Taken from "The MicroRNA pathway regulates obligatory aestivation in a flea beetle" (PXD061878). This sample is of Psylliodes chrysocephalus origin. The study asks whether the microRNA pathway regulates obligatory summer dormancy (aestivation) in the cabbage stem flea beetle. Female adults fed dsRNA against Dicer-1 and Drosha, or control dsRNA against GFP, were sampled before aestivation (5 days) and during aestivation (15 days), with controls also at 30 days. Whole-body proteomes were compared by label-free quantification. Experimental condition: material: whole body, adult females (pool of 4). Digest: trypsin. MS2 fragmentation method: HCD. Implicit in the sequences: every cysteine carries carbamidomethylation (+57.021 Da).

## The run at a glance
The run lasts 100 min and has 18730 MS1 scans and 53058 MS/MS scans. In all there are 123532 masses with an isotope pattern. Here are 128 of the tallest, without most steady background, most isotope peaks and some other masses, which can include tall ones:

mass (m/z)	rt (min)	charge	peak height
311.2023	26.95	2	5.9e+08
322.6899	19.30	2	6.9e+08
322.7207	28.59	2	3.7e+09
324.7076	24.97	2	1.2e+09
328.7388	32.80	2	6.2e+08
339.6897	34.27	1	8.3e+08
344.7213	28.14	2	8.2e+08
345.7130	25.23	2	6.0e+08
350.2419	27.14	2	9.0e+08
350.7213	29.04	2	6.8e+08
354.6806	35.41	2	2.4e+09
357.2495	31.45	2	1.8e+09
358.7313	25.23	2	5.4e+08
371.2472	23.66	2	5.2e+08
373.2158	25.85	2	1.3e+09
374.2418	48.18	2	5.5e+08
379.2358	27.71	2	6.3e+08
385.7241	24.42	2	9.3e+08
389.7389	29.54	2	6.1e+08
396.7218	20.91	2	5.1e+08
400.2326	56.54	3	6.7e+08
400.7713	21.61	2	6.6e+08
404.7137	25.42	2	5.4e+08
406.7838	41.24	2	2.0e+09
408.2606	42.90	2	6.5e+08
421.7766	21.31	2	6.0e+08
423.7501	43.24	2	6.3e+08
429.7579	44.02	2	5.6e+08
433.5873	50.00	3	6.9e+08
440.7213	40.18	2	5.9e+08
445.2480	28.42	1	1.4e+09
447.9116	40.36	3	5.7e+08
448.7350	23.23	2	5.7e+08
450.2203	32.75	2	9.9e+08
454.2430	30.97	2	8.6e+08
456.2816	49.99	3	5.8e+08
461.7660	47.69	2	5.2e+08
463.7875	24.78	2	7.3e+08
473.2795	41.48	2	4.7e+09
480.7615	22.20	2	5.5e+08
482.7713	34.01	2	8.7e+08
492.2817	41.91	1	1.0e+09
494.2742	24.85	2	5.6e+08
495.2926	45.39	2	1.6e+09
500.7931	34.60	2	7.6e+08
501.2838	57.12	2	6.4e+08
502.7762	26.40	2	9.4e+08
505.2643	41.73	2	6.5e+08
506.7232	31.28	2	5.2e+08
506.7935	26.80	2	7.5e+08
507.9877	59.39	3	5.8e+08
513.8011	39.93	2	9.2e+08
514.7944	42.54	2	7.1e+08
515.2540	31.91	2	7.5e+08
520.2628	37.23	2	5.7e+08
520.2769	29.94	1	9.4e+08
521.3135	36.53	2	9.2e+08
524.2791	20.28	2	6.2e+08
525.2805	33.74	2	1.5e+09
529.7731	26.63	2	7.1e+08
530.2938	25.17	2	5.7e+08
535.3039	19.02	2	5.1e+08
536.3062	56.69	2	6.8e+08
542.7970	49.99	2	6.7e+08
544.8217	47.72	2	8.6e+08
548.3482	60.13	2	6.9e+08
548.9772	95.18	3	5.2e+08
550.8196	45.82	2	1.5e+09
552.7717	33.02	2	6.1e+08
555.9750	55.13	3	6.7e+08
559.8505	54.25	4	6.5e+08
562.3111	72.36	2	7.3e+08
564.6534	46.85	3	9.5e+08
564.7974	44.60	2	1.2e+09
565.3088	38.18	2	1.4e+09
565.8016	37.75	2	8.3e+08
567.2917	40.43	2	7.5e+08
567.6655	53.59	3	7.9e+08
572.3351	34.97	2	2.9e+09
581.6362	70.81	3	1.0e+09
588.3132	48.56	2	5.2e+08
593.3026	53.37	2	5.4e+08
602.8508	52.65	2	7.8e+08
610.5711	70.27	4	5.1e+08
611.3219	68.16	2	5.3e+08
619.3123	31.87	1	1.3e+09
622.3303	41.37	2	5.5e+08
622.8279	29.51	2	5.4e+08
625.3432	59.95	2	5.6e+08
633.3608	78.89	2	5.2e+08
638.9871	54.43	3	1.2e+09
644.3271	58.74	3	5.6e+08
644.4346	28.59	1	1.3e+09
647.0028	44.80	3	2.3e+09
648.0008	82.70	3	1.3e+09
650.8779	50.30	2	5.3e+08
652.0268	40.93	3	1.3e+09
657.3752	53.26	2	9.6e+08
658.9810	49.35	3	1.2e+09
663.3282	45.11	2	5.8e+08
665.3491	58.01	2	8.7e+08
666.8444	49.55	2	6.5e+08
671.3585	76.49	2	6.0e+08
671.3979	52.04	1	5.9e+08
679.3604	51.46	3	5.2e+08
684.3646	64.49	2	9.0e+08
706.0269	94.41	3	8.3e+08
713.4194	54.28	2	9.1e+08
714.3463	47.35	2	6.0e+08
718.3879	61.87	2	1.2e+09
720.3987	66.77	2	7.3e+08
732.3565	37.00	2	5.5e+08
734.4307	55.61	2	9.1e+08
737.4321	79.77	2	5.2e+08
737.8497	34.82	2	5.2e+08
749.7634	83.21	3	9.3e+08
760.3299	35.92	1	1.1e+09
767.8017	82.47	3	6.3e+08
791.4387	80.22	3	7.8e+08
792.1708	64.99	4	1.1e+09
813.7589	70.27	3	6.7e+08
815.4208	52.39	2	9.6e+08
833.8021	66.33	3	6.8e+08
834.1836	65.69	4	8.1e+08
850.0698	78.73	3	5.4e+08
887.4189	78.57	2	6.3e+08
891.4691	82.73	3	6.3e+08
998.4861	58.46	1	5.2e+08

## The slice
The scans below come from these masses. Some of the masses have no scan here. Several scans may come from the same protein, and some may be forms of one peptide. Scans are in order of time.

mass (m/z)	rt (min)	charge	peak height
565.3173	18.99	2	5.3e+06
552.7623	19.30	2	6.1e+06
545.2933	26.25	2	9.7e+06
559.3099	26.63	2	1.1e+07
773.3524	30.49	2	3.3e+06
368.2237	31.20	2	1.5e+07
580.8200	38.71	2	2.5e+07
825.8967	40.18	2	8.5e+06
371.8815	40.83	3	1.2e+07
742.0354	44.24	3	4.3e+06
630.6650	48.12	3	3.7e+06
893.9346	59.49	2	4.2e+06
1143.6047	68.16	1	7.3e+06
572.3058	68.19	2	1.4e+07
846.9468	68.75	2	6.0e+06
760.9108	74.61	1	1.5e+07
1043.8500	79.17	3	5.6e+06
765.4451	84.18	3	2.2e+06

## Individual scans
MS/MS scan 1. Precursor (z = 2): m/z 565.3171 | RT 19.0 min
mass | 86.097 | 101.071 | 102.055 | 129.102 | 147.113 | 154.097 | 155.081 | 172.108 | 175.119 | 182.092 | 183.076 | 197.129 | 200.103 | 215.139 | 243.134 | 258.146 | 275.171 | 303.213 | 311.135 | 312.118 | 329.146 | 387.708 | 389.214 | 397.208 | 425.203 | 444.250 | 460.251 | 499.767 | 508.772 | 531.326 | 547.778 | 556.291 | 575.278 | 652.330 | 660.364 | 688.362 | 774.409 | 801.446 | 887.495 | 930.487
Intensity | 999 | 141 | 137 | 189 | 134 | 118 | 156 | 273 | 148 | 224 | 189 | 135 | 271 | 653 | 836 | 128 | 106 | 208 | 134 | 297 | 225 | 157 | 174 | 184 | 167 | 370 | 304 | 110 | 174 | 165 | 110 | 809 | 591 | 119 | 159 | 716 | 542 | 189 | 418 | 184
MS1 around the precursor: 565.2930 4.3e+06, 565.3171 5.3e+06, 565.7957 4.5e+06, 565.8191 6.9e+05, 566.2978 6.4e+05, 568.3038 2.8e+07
Shortlist:
* LEINEVEKR (confidence 0.99)
Peak assignments:
- 86.097: Imm-L/I
- 243.134: b2+
- 215.139: a2+
- 774.409: y6+
- 887.495: y7+
- 444.250: y7++
- 303.213: y2+
- 508.772: y8++
- 531.326: y4+
- 660.364: y5+
- 387.708: y6++
- 175.119: y1+
- 102.055: Imm-E
- 258.146: internal EK
- 499.767: y8-H2O++
Looks chimeric with: QAEILDANQK, 2+, precursor 565.29. Ions: y1+ 147.113, b2+ 200.103, y2+ 275.171, b3+ 329.146, y3+ 389.214, y4+ 460.251, y5+ 575.278, y6+ 688.362, y7+ 801.446, y8+ 930.487

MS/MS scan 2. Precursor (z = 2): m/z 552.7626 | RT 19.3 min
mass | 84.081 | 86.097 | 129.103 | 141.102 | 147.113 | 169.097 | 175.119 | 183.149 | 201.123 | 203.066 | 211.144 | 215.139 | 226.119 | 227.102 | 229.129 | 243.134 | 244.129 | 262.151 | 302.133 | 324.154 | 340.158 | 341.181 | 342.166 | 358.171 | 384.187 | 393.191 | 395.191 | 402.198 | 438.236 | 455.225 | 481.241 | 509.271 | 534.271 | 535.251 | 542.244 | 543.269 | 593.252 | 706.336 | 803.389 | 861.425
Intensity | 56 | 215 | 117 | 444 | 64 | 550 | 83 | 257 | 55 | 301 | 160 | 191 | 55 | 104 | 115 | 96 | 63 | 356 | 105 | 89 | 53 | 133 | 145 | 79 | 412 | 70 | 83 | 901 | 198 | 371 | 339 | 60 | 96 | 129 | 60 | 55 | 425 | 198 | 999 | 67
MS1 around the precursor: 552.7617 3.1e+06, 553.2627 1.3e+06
Shortlist:
* SDVPLSEDSR (confidence 0.99)
Peak assignments:
- 803.389: y7+
- 402.198: y7++
- 593.252: y5+
- 262.151: y2+
- 203.066: b2+
- 183.149: internal PL-CO
- 86.097: Imm-L/I
- 706.336: y6+
- 211.144: internal PL
- 302.133: b3+
- 175.119: y1+
- 393.191: y7-H2O++
- 542.244: internal PLSED
- 201.123: internal LS

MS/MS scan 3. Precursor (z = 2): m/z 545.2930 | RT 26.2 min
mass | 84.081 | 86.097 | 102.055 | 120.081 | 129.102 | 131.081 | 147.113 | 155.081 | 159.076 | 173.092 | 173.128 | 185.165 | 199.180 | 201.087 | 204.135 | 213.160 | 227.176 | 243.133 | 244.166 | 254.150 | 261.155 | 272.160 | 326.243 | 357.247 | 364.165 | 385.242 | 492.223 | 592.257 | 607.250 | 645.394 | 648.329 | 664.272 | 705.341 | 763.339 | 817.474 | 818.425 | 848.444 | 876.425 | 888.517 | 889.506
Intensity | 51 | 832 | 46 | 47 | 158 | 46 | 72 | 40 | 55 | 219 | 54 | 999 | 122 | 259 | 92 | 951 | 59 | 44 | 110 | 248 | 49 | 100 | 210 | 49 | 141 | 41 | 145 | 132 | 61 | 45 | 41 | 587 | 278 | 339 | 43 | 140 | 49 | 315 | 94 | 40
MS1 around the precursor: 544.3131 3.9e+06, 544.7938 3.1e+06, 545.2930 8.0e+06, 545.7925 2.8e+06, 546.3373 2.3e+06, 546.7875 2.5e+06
Shortlist:
* ASLIISDEGGK (confidence 0.98)
Peak assignments:
- 86.097: Imm-L/I
- 705.341: y7+
- 254.150: b3-H2O+
- 129.102: y1-H2O+
- 818.425: y8+
- 592.257: y6+
- 244.166: a3+
- 272.160: b3+
- 204.135: y2+
- 147.113: y1+
- 159.076: b2+
- 84.081: Imm-K-NH3
- 261.155: y3+
- 357.247: a4+
- 131.081: a2+
- 102.055: Imm-E
- 385.242: b4+

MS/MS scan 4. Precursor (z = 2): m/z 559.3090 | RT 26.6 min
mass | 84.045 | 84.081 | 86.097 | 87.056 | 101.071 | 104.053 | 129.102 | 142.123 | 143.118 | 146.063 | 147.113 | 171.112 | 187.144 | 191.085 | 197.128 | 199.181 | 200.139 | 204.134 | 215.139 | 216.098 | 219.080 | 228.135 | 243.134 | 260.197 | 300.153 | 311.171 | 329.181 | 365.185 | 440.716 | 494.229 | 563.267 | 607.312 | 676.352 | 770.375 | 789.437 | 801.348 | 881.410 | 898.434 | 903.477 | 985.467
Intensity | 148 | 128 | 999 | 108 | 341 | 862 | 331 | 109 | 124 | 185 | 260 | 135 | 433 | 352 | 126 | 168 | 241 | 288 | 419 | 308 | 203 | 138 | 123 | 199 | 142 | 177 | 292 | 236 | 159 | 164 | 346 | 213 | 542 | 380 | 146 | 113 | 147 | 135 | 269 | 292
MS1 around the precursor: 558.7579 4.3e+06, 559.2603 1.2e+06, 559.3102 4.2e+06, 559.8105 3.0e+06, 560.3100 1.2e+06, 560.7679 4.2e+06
Shortlist:
* LTNIITEEGK (confidence 0.99)
Peak assignments:
- 86.097: Imm-L/I
- 676.352: y6+
- 187.144: a2+
- 215.139: b2+
- 563.267: y5+
- 129.102: y1-H2O+
- 216.098: internal TN
- 329.181: b3+
- 204.134: y2+
- 903.477: y8+
- 147.113: y1+
- 200.139: internal NI-CO
- 311.171: b3-H2O+
- 84.045: Imm-E-H2O
- 789.437: y7+
- 228.135: internal NI
- 84.081: Imm-K-NH3
- 197.128: b2-H2O+
- 87.056: Imm-N

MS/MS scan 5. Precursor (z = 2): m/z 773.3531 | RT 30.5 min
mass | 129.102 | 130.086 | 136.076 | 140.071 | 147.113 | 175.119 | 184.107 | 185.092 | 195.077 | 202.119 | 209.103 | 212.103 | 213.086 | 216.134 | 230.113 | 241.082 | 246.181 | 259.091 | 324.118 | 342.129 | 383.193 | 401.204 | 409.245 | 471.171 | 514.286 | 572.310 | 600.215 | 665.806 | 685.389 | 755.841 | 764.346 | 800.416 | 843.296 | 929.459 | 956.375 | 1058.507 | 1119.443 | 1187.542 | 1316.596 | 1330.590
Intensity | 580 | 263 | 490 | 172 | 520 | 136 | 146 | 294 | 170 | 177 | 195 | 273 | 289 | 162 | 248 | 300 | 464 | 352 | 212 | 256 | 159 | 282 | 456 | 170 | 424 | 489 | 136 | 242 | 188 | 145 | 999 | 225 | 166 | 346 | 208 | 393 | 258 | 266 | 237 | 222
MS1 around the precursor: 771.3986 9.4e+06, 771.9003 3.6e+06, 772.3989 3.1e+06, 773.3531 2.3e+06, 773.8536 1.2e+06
Shortlist:
* QTEEEEDIYYVK (confidence 0.99)
Peak assignments:
- 764.346: precursor-H2O++
- 129.102: y1-H2O+
- 147.113: y1+
- 136.076: Imm-Y
- 572.310: y4+
- 246.181: y2+
- 409.245: y3+
- 1058.507: y8+
- 259.091: internal EE
- 929.459: y7+
- 241.082: internal EE-H2O
- 213.086: b2-NH3+
- 212.103: b2-H2O+
- 1187.542: y9+
- 130.086: y1-NH3+
- 1119.443: b9-H2O+
- 342.129: b3-NH3+
- 230.113: b2+
- 1316.596: y10+
- 800.416: y6+
- 956.375: b8-H2O+
- 685.389: y5+
- 202.119: a2+
- 471.171: b4-NH3+
- 843.296: b7-H2O+
- 600.215: b5-NH3+

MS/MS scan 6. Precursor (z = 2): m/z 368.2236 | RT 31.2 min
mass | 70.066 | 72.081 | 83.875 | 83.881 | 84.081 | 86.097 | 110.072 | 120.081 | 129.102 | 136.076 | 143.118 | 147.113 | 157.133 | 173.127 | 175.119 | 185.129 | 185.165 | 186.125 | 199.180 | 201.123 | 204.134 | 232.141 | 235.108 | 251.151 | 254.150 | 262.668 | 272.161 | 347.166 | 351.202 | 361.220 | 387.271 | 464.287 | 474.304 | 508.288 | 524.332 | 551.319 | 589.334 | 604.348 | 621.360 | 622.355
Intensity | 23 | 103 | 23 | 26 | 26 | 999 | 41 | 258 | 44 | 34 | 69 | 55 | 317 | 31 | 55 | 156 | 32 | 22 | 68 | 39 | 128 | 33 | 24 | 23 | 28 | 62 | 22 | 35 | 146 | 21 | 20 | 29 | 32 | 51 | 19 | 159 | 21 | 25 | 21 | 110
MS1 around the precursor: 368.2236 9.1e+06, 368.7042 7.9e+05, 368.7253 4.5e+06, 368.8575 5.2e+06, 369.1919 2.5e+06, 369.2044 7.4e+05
Shortlist:
* LASLFGK (confidence 0.99)
Peak assignments:
- 86.097: Imm-L/I
- 157.133: a2+
- 120.081: Imm-F
- 551.319: y5+
- 185.129: b2+
- 351.202: y3+
- 204.134: y2+
- 622.355: y6+
- 147.113: y1+
- 129.102: y1-H2O+
- 201.123: internal SL
- 173.127: internal SL-CO
- 464.287: y4+
- 254.150: b3-H2O+
- 84.081: Imm-K-NH3
- 604.348: y6-H2O+
- 186.125: y2-H2O+
- 272.161: b3+
- 589.334: b6+

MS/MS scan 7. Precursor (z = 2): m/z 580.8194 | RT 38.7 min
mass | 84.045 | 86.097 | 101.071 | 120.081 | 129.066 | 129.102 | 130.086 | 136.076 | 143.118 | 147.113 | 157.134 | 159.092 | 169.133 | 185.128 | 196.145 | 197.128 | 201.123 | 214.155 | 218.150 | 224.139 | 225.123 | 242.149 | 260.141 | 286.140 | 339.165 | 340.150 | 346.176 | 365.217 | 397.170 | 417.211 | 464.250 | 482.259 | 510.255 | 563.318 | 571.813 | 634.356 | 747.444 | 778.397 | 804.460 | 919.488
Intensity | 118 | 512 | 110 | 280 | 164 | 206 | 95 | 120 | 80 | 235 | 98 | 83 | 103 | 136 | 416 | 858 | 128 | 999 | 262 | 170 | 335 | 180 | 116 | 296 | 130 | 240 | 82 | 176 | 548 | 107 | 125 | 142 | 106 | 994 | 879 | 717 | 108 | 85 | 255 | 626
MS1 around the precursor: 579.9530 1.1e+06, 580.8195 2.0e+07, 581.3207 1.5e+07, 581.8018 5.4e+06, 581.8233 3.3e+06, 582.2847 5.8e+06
Shortlist:
* QIDGLAPTFAK (confidence 0.99)
Peak assignments:
- 214.155: a2+
- 563.318: y5+
- 571.813: precursor-H2O++
- 634.356: y6+
- 919.488: y9+
- 397.170: b4-NH3+
- 86.097: Imm-L/I
- 225.123: b2-NH3+
- 286.140: internal IDG
- 120.081: Imm-F
- 218.150: y2+
- 804.460: y8+
- 340.150: b3-NH3+
- 147.113: y1+
- 129.102: y1-H2O+
- 242.149: b2+
- 365.217: y3+
- 224.139: b2-H2O+
- 185.128: internal LA
- 339.165: b3-H2O+
- 201.123: y2-NH3+
- 84.045: Imm-Q-NH3
- 101.071: a1+
- 747.444: y7+
- 417.211: internal APTF
- 510.255: b5-NH3+
- 157.134: internal LA-CO
- 130.086: y1-NH3+
- 346.176: internal PTF

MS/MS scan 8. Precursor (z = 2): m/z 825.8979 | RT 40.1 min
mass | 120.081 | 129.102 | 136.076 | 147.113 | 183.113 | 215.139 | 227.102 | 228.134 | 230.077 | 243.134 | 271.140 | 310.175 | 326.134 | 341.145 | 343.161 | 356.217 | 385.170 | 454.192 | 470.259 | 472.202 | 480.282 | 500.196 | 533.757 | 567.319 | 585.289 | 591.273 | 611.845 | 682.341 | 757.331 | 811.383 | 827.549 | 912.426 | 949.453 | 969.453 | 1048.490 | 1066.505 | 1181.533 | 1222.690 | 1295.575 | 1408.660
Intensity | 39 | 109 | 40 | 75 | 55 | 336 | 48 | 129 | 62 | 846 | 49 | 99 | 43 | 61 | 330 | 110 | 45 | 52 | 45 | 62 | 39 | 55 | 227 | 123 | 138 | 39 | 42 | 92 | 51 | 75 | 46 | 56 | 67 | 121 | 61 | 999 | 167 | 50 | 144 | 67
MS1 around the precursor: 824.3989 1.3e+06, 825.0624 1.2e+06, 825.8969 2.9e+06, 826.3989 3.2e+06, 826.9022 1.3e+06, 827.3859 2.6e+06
Shortlist:
* LELNDPGTEDSGLYK (confidence 0.99)
Peak assignments:
- 1066.505: y10+
- 243.134: b2+
- 215.139: a2+
- 343.161: internal LND
- 533.757: y10++
- 1181.533: y11+
- 1295.575: y12+
- 585.289: b5+
- 228.134: internal LN
- 567.319: y5+
- 969.453: b9+
- 356.217: b3+
- 129.102: y1-H2O+
- 310.175: y2+
- 682.341: b6+
- 147.113: y1+
- 811.383: y7+
- 1408.660: y13+
- 472.202: internal ELND
- 230.077: internal ND
- 1048.490: y10-H2O+
- 912.426: y8+
- 500.196: internal PGTED
- 470.259: b4+
- 385.170: internal PGTE
- 136.076: Imm-Y
- 480.282: y4+
- 591.273: y11++

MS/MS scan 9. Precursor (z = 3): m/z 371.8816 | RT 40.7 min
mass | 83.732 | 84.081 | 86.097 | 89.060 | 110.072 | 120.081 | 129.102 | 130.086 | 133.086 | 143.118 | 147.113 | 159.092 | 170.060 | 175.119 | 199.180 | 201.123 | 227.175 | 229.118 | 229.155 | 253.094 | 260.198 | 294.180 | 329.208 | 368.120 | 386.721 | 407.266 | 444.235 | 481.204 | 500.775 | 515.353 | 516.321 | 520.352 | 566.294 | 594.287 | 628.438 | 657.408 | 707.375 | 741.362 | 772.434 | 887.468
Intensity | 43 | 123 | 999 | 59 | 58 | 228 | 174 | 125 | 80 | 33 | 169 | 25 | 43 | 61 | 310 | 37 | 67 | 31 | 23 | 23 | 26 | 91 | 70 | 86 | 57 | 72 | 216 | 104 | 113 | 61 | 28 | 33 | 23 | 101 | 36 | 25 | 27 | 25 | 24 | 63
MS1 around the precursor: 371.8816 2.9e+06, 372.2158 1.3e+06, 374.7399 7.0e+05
Shortlist:
* LIDDHILFK (confidence 0.99)
Peak assignments:
- 86.097: Imm-L/I
- 199.180: a2+
- 120.081: Imm-F
- 444.235: y7++
- 129.102: y1-H2O+
- 147.113: y1+
- 130.086: y1-NH3+
- 84.081: Imm-K-NH3
- 500.775: y8++
- 481.204: internal IDDH
- 594.287: b5+
- 294.180: y2+
- 368.120: internal DDH
- 407.266: y3+
- 329.208: y5++
- 227.175: b2+
- 887.468: y7+
- 110.072: Imm-H
- 386.721: y6++
- 201.123: internal ID-CO
- 520.352: y4+
- 229.118: internal ID
- 707.375: b6+
- 657.408: y5+
- 772.434: y6+
- 566.294: a5+
- 253.094: internal DH

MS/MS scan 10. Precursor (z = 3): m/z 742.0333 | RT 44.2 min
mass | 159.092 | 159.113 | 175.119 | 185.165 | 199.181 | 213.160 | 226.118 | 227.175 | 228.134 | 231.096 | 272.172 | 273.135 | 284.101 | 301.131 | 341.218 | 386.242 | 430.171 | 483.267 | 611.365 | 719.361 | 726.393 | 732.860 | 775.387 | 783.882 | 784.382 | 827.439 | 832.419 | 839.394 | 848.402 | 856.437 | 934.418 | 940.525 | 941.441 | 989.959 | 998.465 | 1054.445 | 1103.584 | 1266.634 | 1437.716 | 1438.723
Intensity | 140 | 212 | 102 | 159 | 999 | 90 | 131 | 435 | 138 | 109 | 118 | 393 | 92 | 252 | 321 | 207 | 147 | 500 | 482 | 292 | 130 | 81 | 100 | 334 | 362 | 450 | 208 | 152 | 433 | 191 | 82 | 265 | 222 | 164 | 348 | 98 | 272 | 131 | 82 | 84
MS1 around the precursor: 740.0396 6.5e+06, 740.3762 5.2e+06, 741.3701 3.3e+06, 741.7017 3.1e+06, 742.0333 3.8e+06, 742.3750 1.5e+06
Shortlist:
* IINWEEGNYYITDKPNPR picked at isotope +2 (confidence 0.99)
Peak assignments:
- 199.181: a2+
- 483.267: y4+
- 611.365: y5+
- 827.439: y7+
- 227.175: b2+
- 848.402: y14++
- 273.135: internal NW-CO
- 784.382: y13++ isotope
- 998.465: y16++
- 783.882: y13++
- 341.218: b3+
- 719.361: y12++
- 1103.584: y9+
- 940.525: y8+
- 301.131: internal NW
- 941.441: y15++
- 989.959: y16-NH3++
- 839.394: y14-H2O++
- 430.171: internal NWE
- 159.092: Imm-W
- 228.134: internal IN
- 726.393: y6+
- 272.172: y2+
- 175.119: y1+
- 1438.723: y12+ isotope
- 1437.716: y12+

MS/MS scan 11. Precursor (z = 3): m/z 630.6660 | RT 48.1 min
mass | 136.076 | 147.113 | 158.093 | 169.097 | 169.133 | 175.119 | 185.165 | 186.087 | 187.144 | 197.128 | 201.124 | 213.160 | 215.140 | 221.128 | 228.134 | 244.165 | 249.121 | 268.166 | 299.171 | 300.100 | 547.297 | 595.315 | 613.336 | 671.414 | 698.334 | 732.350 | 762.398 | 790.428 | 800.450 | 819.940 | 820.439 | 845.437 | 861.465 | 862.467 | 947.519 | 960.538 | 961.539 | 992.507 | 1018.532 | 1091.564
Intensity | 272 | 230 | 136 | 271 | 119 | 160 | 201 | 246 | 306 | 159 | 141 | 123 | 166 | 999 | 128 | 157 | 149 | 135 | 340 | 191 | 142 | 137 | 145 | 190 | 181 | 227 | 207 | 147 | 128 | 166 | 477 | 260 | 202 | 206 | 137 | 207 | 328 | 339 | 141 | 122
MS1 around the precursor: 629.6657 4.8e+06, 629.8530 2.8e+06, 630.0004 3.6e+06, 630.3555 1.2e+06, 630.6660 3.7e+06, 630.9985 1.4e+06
Shortlist:
* QGMATINLNFEGIEKPK (confidence 0.90)
Peak assignments:
- 186.087: b2+
- 147.113: y1+
- 300.100: b3-NH3+
- 671.414: y6+
- 698.334: b7-H2O+
- 244.165: y2+
- 947.519: y8+
- 158.093: a2+
- 800.450: y7+

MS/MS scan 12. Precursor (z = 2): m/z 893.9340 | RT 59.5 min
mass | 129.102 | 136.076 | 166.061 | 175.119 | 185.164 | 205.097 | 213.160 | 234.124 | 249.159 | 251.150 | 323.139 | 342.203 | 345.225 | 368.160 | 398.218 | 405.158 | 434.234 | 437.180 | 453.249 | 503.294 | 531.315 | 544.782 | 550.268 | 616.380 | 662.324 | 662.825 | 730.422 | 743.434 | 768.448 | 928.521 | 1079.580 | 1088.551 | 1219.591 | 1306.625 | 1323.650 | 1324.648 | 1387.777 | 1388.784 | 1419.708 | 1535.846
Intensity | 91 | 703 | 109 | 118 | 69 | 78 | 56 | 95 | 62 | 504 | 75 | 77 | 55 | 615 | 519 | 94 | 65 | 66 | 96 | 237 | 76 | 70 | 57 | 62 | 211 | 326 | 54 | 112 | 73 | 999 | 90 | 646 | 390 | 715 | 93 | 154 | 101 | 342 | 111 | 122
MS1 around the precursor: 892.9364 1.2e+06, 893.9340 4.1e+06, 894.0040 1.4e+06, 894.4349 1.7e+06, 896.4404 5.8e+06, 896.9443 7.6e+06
Shortlist:
* FGYLSMCPTNIGTGIR (confidence 0.99)
Peak assignments:
- 928.521: y9+
- 1306.625: y12+
- 136.076: Imm-Y
- 1088.551: y10+
- 368.160: b3+
- 1219.591: y11+
- 503.294: y5+
- 175.119: y1+
- 1419.708: y13+
- 205.097: b2+
- 544.782: y10++
- 616.380: y6+
- 550.268: b5-H2O+
- 345.225: y3+
- 730.422: y7+

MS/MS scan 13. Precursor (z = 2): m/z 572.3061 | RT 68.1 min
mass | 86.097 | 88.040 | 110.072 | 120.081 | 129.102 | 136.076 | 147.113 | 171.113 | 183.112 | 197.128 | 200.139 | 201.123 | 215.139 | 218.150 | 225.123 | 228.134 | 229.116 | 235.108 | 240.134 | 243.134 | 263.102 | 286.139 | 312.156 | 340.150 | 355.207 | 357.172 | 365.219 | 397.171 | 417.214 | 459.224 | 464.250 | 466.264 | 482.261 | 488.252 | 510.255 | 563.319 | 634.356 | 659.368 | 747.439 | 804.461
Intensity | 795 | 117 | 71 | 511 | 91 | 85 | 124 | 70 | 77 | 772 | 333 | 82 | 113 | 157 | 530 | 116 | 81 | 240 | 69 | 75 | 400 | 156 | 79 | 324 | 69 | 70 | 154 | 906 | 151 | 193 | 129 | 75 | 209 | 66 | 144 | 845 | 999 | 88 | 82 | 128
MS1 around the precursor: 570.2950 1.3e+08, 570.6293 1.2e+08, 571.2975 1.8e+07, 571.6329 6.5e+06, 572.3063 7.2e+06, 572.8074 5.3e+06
Relative to scan 7, the neutral mass is about 17.03 Da lighter. Recurring here: that scan's y1+, y2+, y3+, y5+, y6+, y7+ and y8+. Shifted by that mass: scan 7's b2+ to 225.123.
Shortlist:
* [-17.0265]-QIDGLAPTFAK (confidence 0.99)
Peak assignments:
- 634.356: y6+
- 397.171: b4+
- 563.319: y5+
- 86.097: Imm-L/I
- 197.128: a2+
- 225.123: b2+
- 120.081: Imm-F
- 200.139: y2-H2O+
- 340.150: b3+
- 482.261: a5+
- 218.150: y2+
- 286.139: internal IDG
- 365.219: y3+
- 417.214: internal APTF
- 510.255: b5+
- 804.461: y8+
- 147.113: y1+
- 88.040: Imm-D
- 129.102: y1-H2O+
- 747.439: y7+
- 201.123: y2-NH3+
- 229.116: internal ID
- 312.156: a3+
- 466.264: y4+
- 171.113: internal GL

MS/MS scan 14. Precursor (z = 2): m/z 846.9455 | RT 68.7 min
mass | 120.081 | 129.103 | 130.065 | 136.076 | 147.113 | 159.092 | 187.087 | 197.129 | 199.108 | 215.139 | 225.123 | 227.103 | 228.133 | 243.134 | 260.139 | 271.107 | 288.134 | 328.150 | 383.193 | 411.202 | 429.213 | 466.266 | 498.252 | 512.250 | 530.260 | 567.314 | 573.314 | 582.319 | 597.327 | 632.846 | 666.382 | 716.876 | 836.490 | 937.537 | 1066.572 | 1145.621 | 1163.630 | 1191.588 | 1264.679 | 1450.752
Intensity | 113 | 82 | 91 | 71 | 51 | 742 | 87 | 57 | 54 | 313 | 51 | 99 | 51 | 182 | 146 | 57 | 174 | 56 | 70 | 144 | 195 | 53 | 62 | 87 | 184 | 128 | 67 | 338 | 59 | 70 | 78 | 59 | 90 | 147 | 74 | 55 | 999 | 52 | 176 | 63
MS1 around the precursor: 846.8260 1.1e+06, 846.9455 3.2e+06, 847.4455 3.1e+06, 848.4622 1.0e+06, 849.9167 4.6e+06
Shortlist:
* EIWTPETGLVTATFK (confidence 0.99)
Peak assignments:
- 1163.630: y11+
- 159.092: Imm-W
- 582.319: y11++
- 215.139: a2+
- 429.213: b3+
- 530.260: b4+
- 243.134: b2+
- 1264.679: y12+
- 288.134: internal WT
- 937.537: y9+
- 260.139: internal WT-CO
- 411.202: b3-H2O+
- 567.314: y5+
- 120.081: Imm-F
- 227.103: internal PE
- 836.490: y8+
- 512.250: b4-H2O+
- 129.103: y1-H2O+
- 666.382: y6+
- 1066.572: y10+
- 632.846: y12++
- 573.314: y11-H2O++
- 1450.752: y13+
- 498.252: internal PETGL
- 597.327: internal PETGLV
- 716.876: y13-H2O++
- 328.150: internal TPE
- 1145.621: y11-H2O+
- 199.108: internal TP
- 466.266: y4+
- 147.113: y1+
- 225.123: b2-H2O+

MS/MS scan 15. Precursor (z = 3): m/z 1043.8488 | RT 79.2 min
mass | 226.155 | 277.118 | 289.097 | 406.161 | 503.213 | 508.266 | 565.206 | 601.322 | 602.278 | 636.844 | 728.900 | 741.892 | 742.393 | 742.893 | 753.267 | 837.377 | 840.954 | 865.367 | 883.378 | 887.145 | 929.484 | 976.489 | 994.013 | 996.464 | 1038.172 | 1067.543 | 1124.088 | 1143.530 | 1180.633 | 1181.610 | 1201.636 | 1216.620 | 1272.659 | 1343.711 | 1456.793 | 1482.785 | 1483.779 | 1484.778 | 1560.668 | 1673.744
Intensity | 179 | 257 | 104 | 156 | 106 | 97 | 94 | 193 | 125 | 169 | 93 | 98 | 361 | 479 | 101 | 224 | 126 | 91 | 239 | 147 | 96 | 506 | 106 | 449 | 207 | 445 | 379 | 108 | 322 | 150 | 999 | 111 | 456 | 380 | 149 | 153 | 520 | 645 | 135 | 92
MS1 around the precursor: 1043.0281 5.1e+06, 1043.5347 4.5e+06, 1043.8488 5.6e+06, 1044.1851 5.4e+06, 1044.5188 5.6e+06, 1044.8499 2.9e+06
Shortlist:
* [-17.0265]-QEDDGNKLIFECQLLAAPKPEIEWFR (confidence 0.90)
Peak assignments:
- 1201.636: y9+
- 976.489: y7+
- 996.464: b9+
- 1067.543: y17++
- 1343.711: y11+
- 1124.088: y18++
- 1180.633: y19++
- 277.118: internal FE
- 883.378: b8+
- 837.377: b14++
- 1038.172: precursor-NH3+++
- 601.322: y9++
- 226.155: internal PK
- 636.844: y10++
- 1456.793: y12+
- 1560.668: b13+
- 840.954: y14-NH3++
- 1143.530: b10+
- 994.013: y16++
- 289.097: internal CQ
- 753.267: b7-NH3+
- 508.266: y3+
- 929.484: y15++
- 565.206: internal FECQ
- 728.900: y12++
- 1673.744: b14+
- 865.367: b8-H2O+

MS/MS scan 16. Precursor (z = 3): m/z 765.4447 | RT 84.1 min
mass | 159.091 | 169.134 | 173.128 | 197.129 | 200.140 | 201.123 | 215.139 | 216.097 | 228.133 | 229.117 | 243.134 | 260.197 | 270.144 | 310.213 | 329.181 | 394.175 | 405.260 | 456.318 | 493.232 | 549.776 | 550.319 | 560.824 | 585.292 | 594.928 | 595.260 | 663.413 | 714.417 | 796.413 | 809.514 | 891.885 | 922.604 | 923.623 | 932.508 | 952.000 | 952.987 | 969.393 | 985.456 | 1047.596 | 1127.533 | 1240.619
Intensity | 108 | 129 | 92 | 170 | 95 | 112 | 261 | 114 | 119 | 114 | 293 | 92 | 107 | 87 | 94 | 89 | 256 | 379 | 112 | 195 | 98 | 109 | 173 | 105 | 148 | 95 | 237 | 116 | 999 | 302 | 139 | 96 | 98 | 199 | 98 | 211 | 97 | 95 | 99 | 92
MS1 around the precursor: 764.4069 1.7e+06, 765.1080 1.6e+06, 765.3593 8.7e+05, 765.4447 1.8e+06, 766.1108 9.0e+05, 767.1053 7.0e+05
Shortlist:
* NTLGELNANLTLNIEIIPVIK picked at isotope +2 (confidence 0.55)
Peak assignments:
- 456.318: y4+
- 216.097: b2+
- 329.181: b3+
- 260.197: y2+

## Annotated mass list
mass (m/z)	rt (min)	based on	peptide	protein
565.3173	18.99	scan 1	LEINEVEKR	non-specific serine/threonine protein kinase (A0A9P0CR31)
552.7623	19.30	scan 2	SDVPLSEDSR	non-specific serine/threonine protein kinase (A0A9P0CR31)
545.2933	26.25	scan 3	ASLIISDEGGK	a variant or close relative of non-specific serine/threonine protein kinase (A0A9P0CR31)
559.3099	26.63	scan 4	LTNIITEEGK	non-specific serine/threonine protein kinase (A0A9P0CR31)
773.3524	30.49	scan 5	QTEEEEDIYYVK	non-specific serine/threonine protein kinase (A0A9P0CR31)
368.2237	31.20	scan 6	LASLFGK	long-chain-fatty-acid--CoA ligase (A0A9P0GBF2)
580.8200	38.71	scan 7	QIDGLAPTFAK	non-specific serine/threonine protein kinase (A0A9P0CR31)
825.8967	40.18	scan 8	LELNDPGTEDSGLYK	non-specific serine/threonine protein kinase (A0A9P0CR31)
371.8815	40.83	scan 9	LIDDHILFK	arginine kinase (A0A9P0D2F0)
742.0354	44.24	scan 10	IINWEEGNYYITDKPNPR picked at isotope +2	long-chain-fatty-acid--CoA ligase (A0A9P0GBF2)
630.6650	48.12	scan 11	QGMATINLNFEGIEKPK	non-specific serine/threonine protein kinase (A0A9P0CR31)
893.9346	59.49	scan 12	FGYLSMCPTNIGTGIR	arginine kinase (A0A9P0D2F0)
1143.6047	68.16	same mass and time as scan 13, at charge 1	[-17.0265]-QIDGLAPTFAK	non-specific serine/threonine protein kinase (A0A9P0CR31)
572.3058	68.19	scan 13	[-17.0265]-QIDGLAPTFAK	non-specific serine/threonine protein kinase (A0A9P0CR31)
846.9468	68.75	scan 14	EIWTPETGLVTATFK	long-chain-fatty-acid--CoA ligase (A0A9P0GBF2)
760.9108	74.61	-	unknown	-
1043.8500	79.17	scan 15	[-17.0265]-QEDDGNKLIFECQLLAAPKPEIEWFR	non-specific serine/threonine protein kinase (A0A9P0CR31)
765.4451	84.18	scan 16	NTLGELNANLTLNIEIIPVIK picked at isotope +2 (uncertain)	non-specific serine/threonine protein kinase (A0A9P0CR31), if the peptide is right

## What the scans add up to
- Scans 1, 2, 3, 4, 5, 7, 8, 11, 13 and 15: 9 peptides of non-specific serine/threonine protein kinase (PSYICH_LOCUS4557, A0A9P0CR31) or of its close relatives. Scan 16 may belong here too.
- Scans 6, 10 and 14: 3 peptides of long-chain-fatty-acid--CoA ligase (PSYICH_LOCUS5757, A0A9P0GBF2). These scans cover residues 141-147, 560-577 and 738-752 of its 771 residues.
- Scans 9 and 12: 2 peptides of arginine kinase (PSYICH_LOCUS9618, A0A9P0D2F0). These scans cover residues 191-199 and 275-290 of its 366 residues.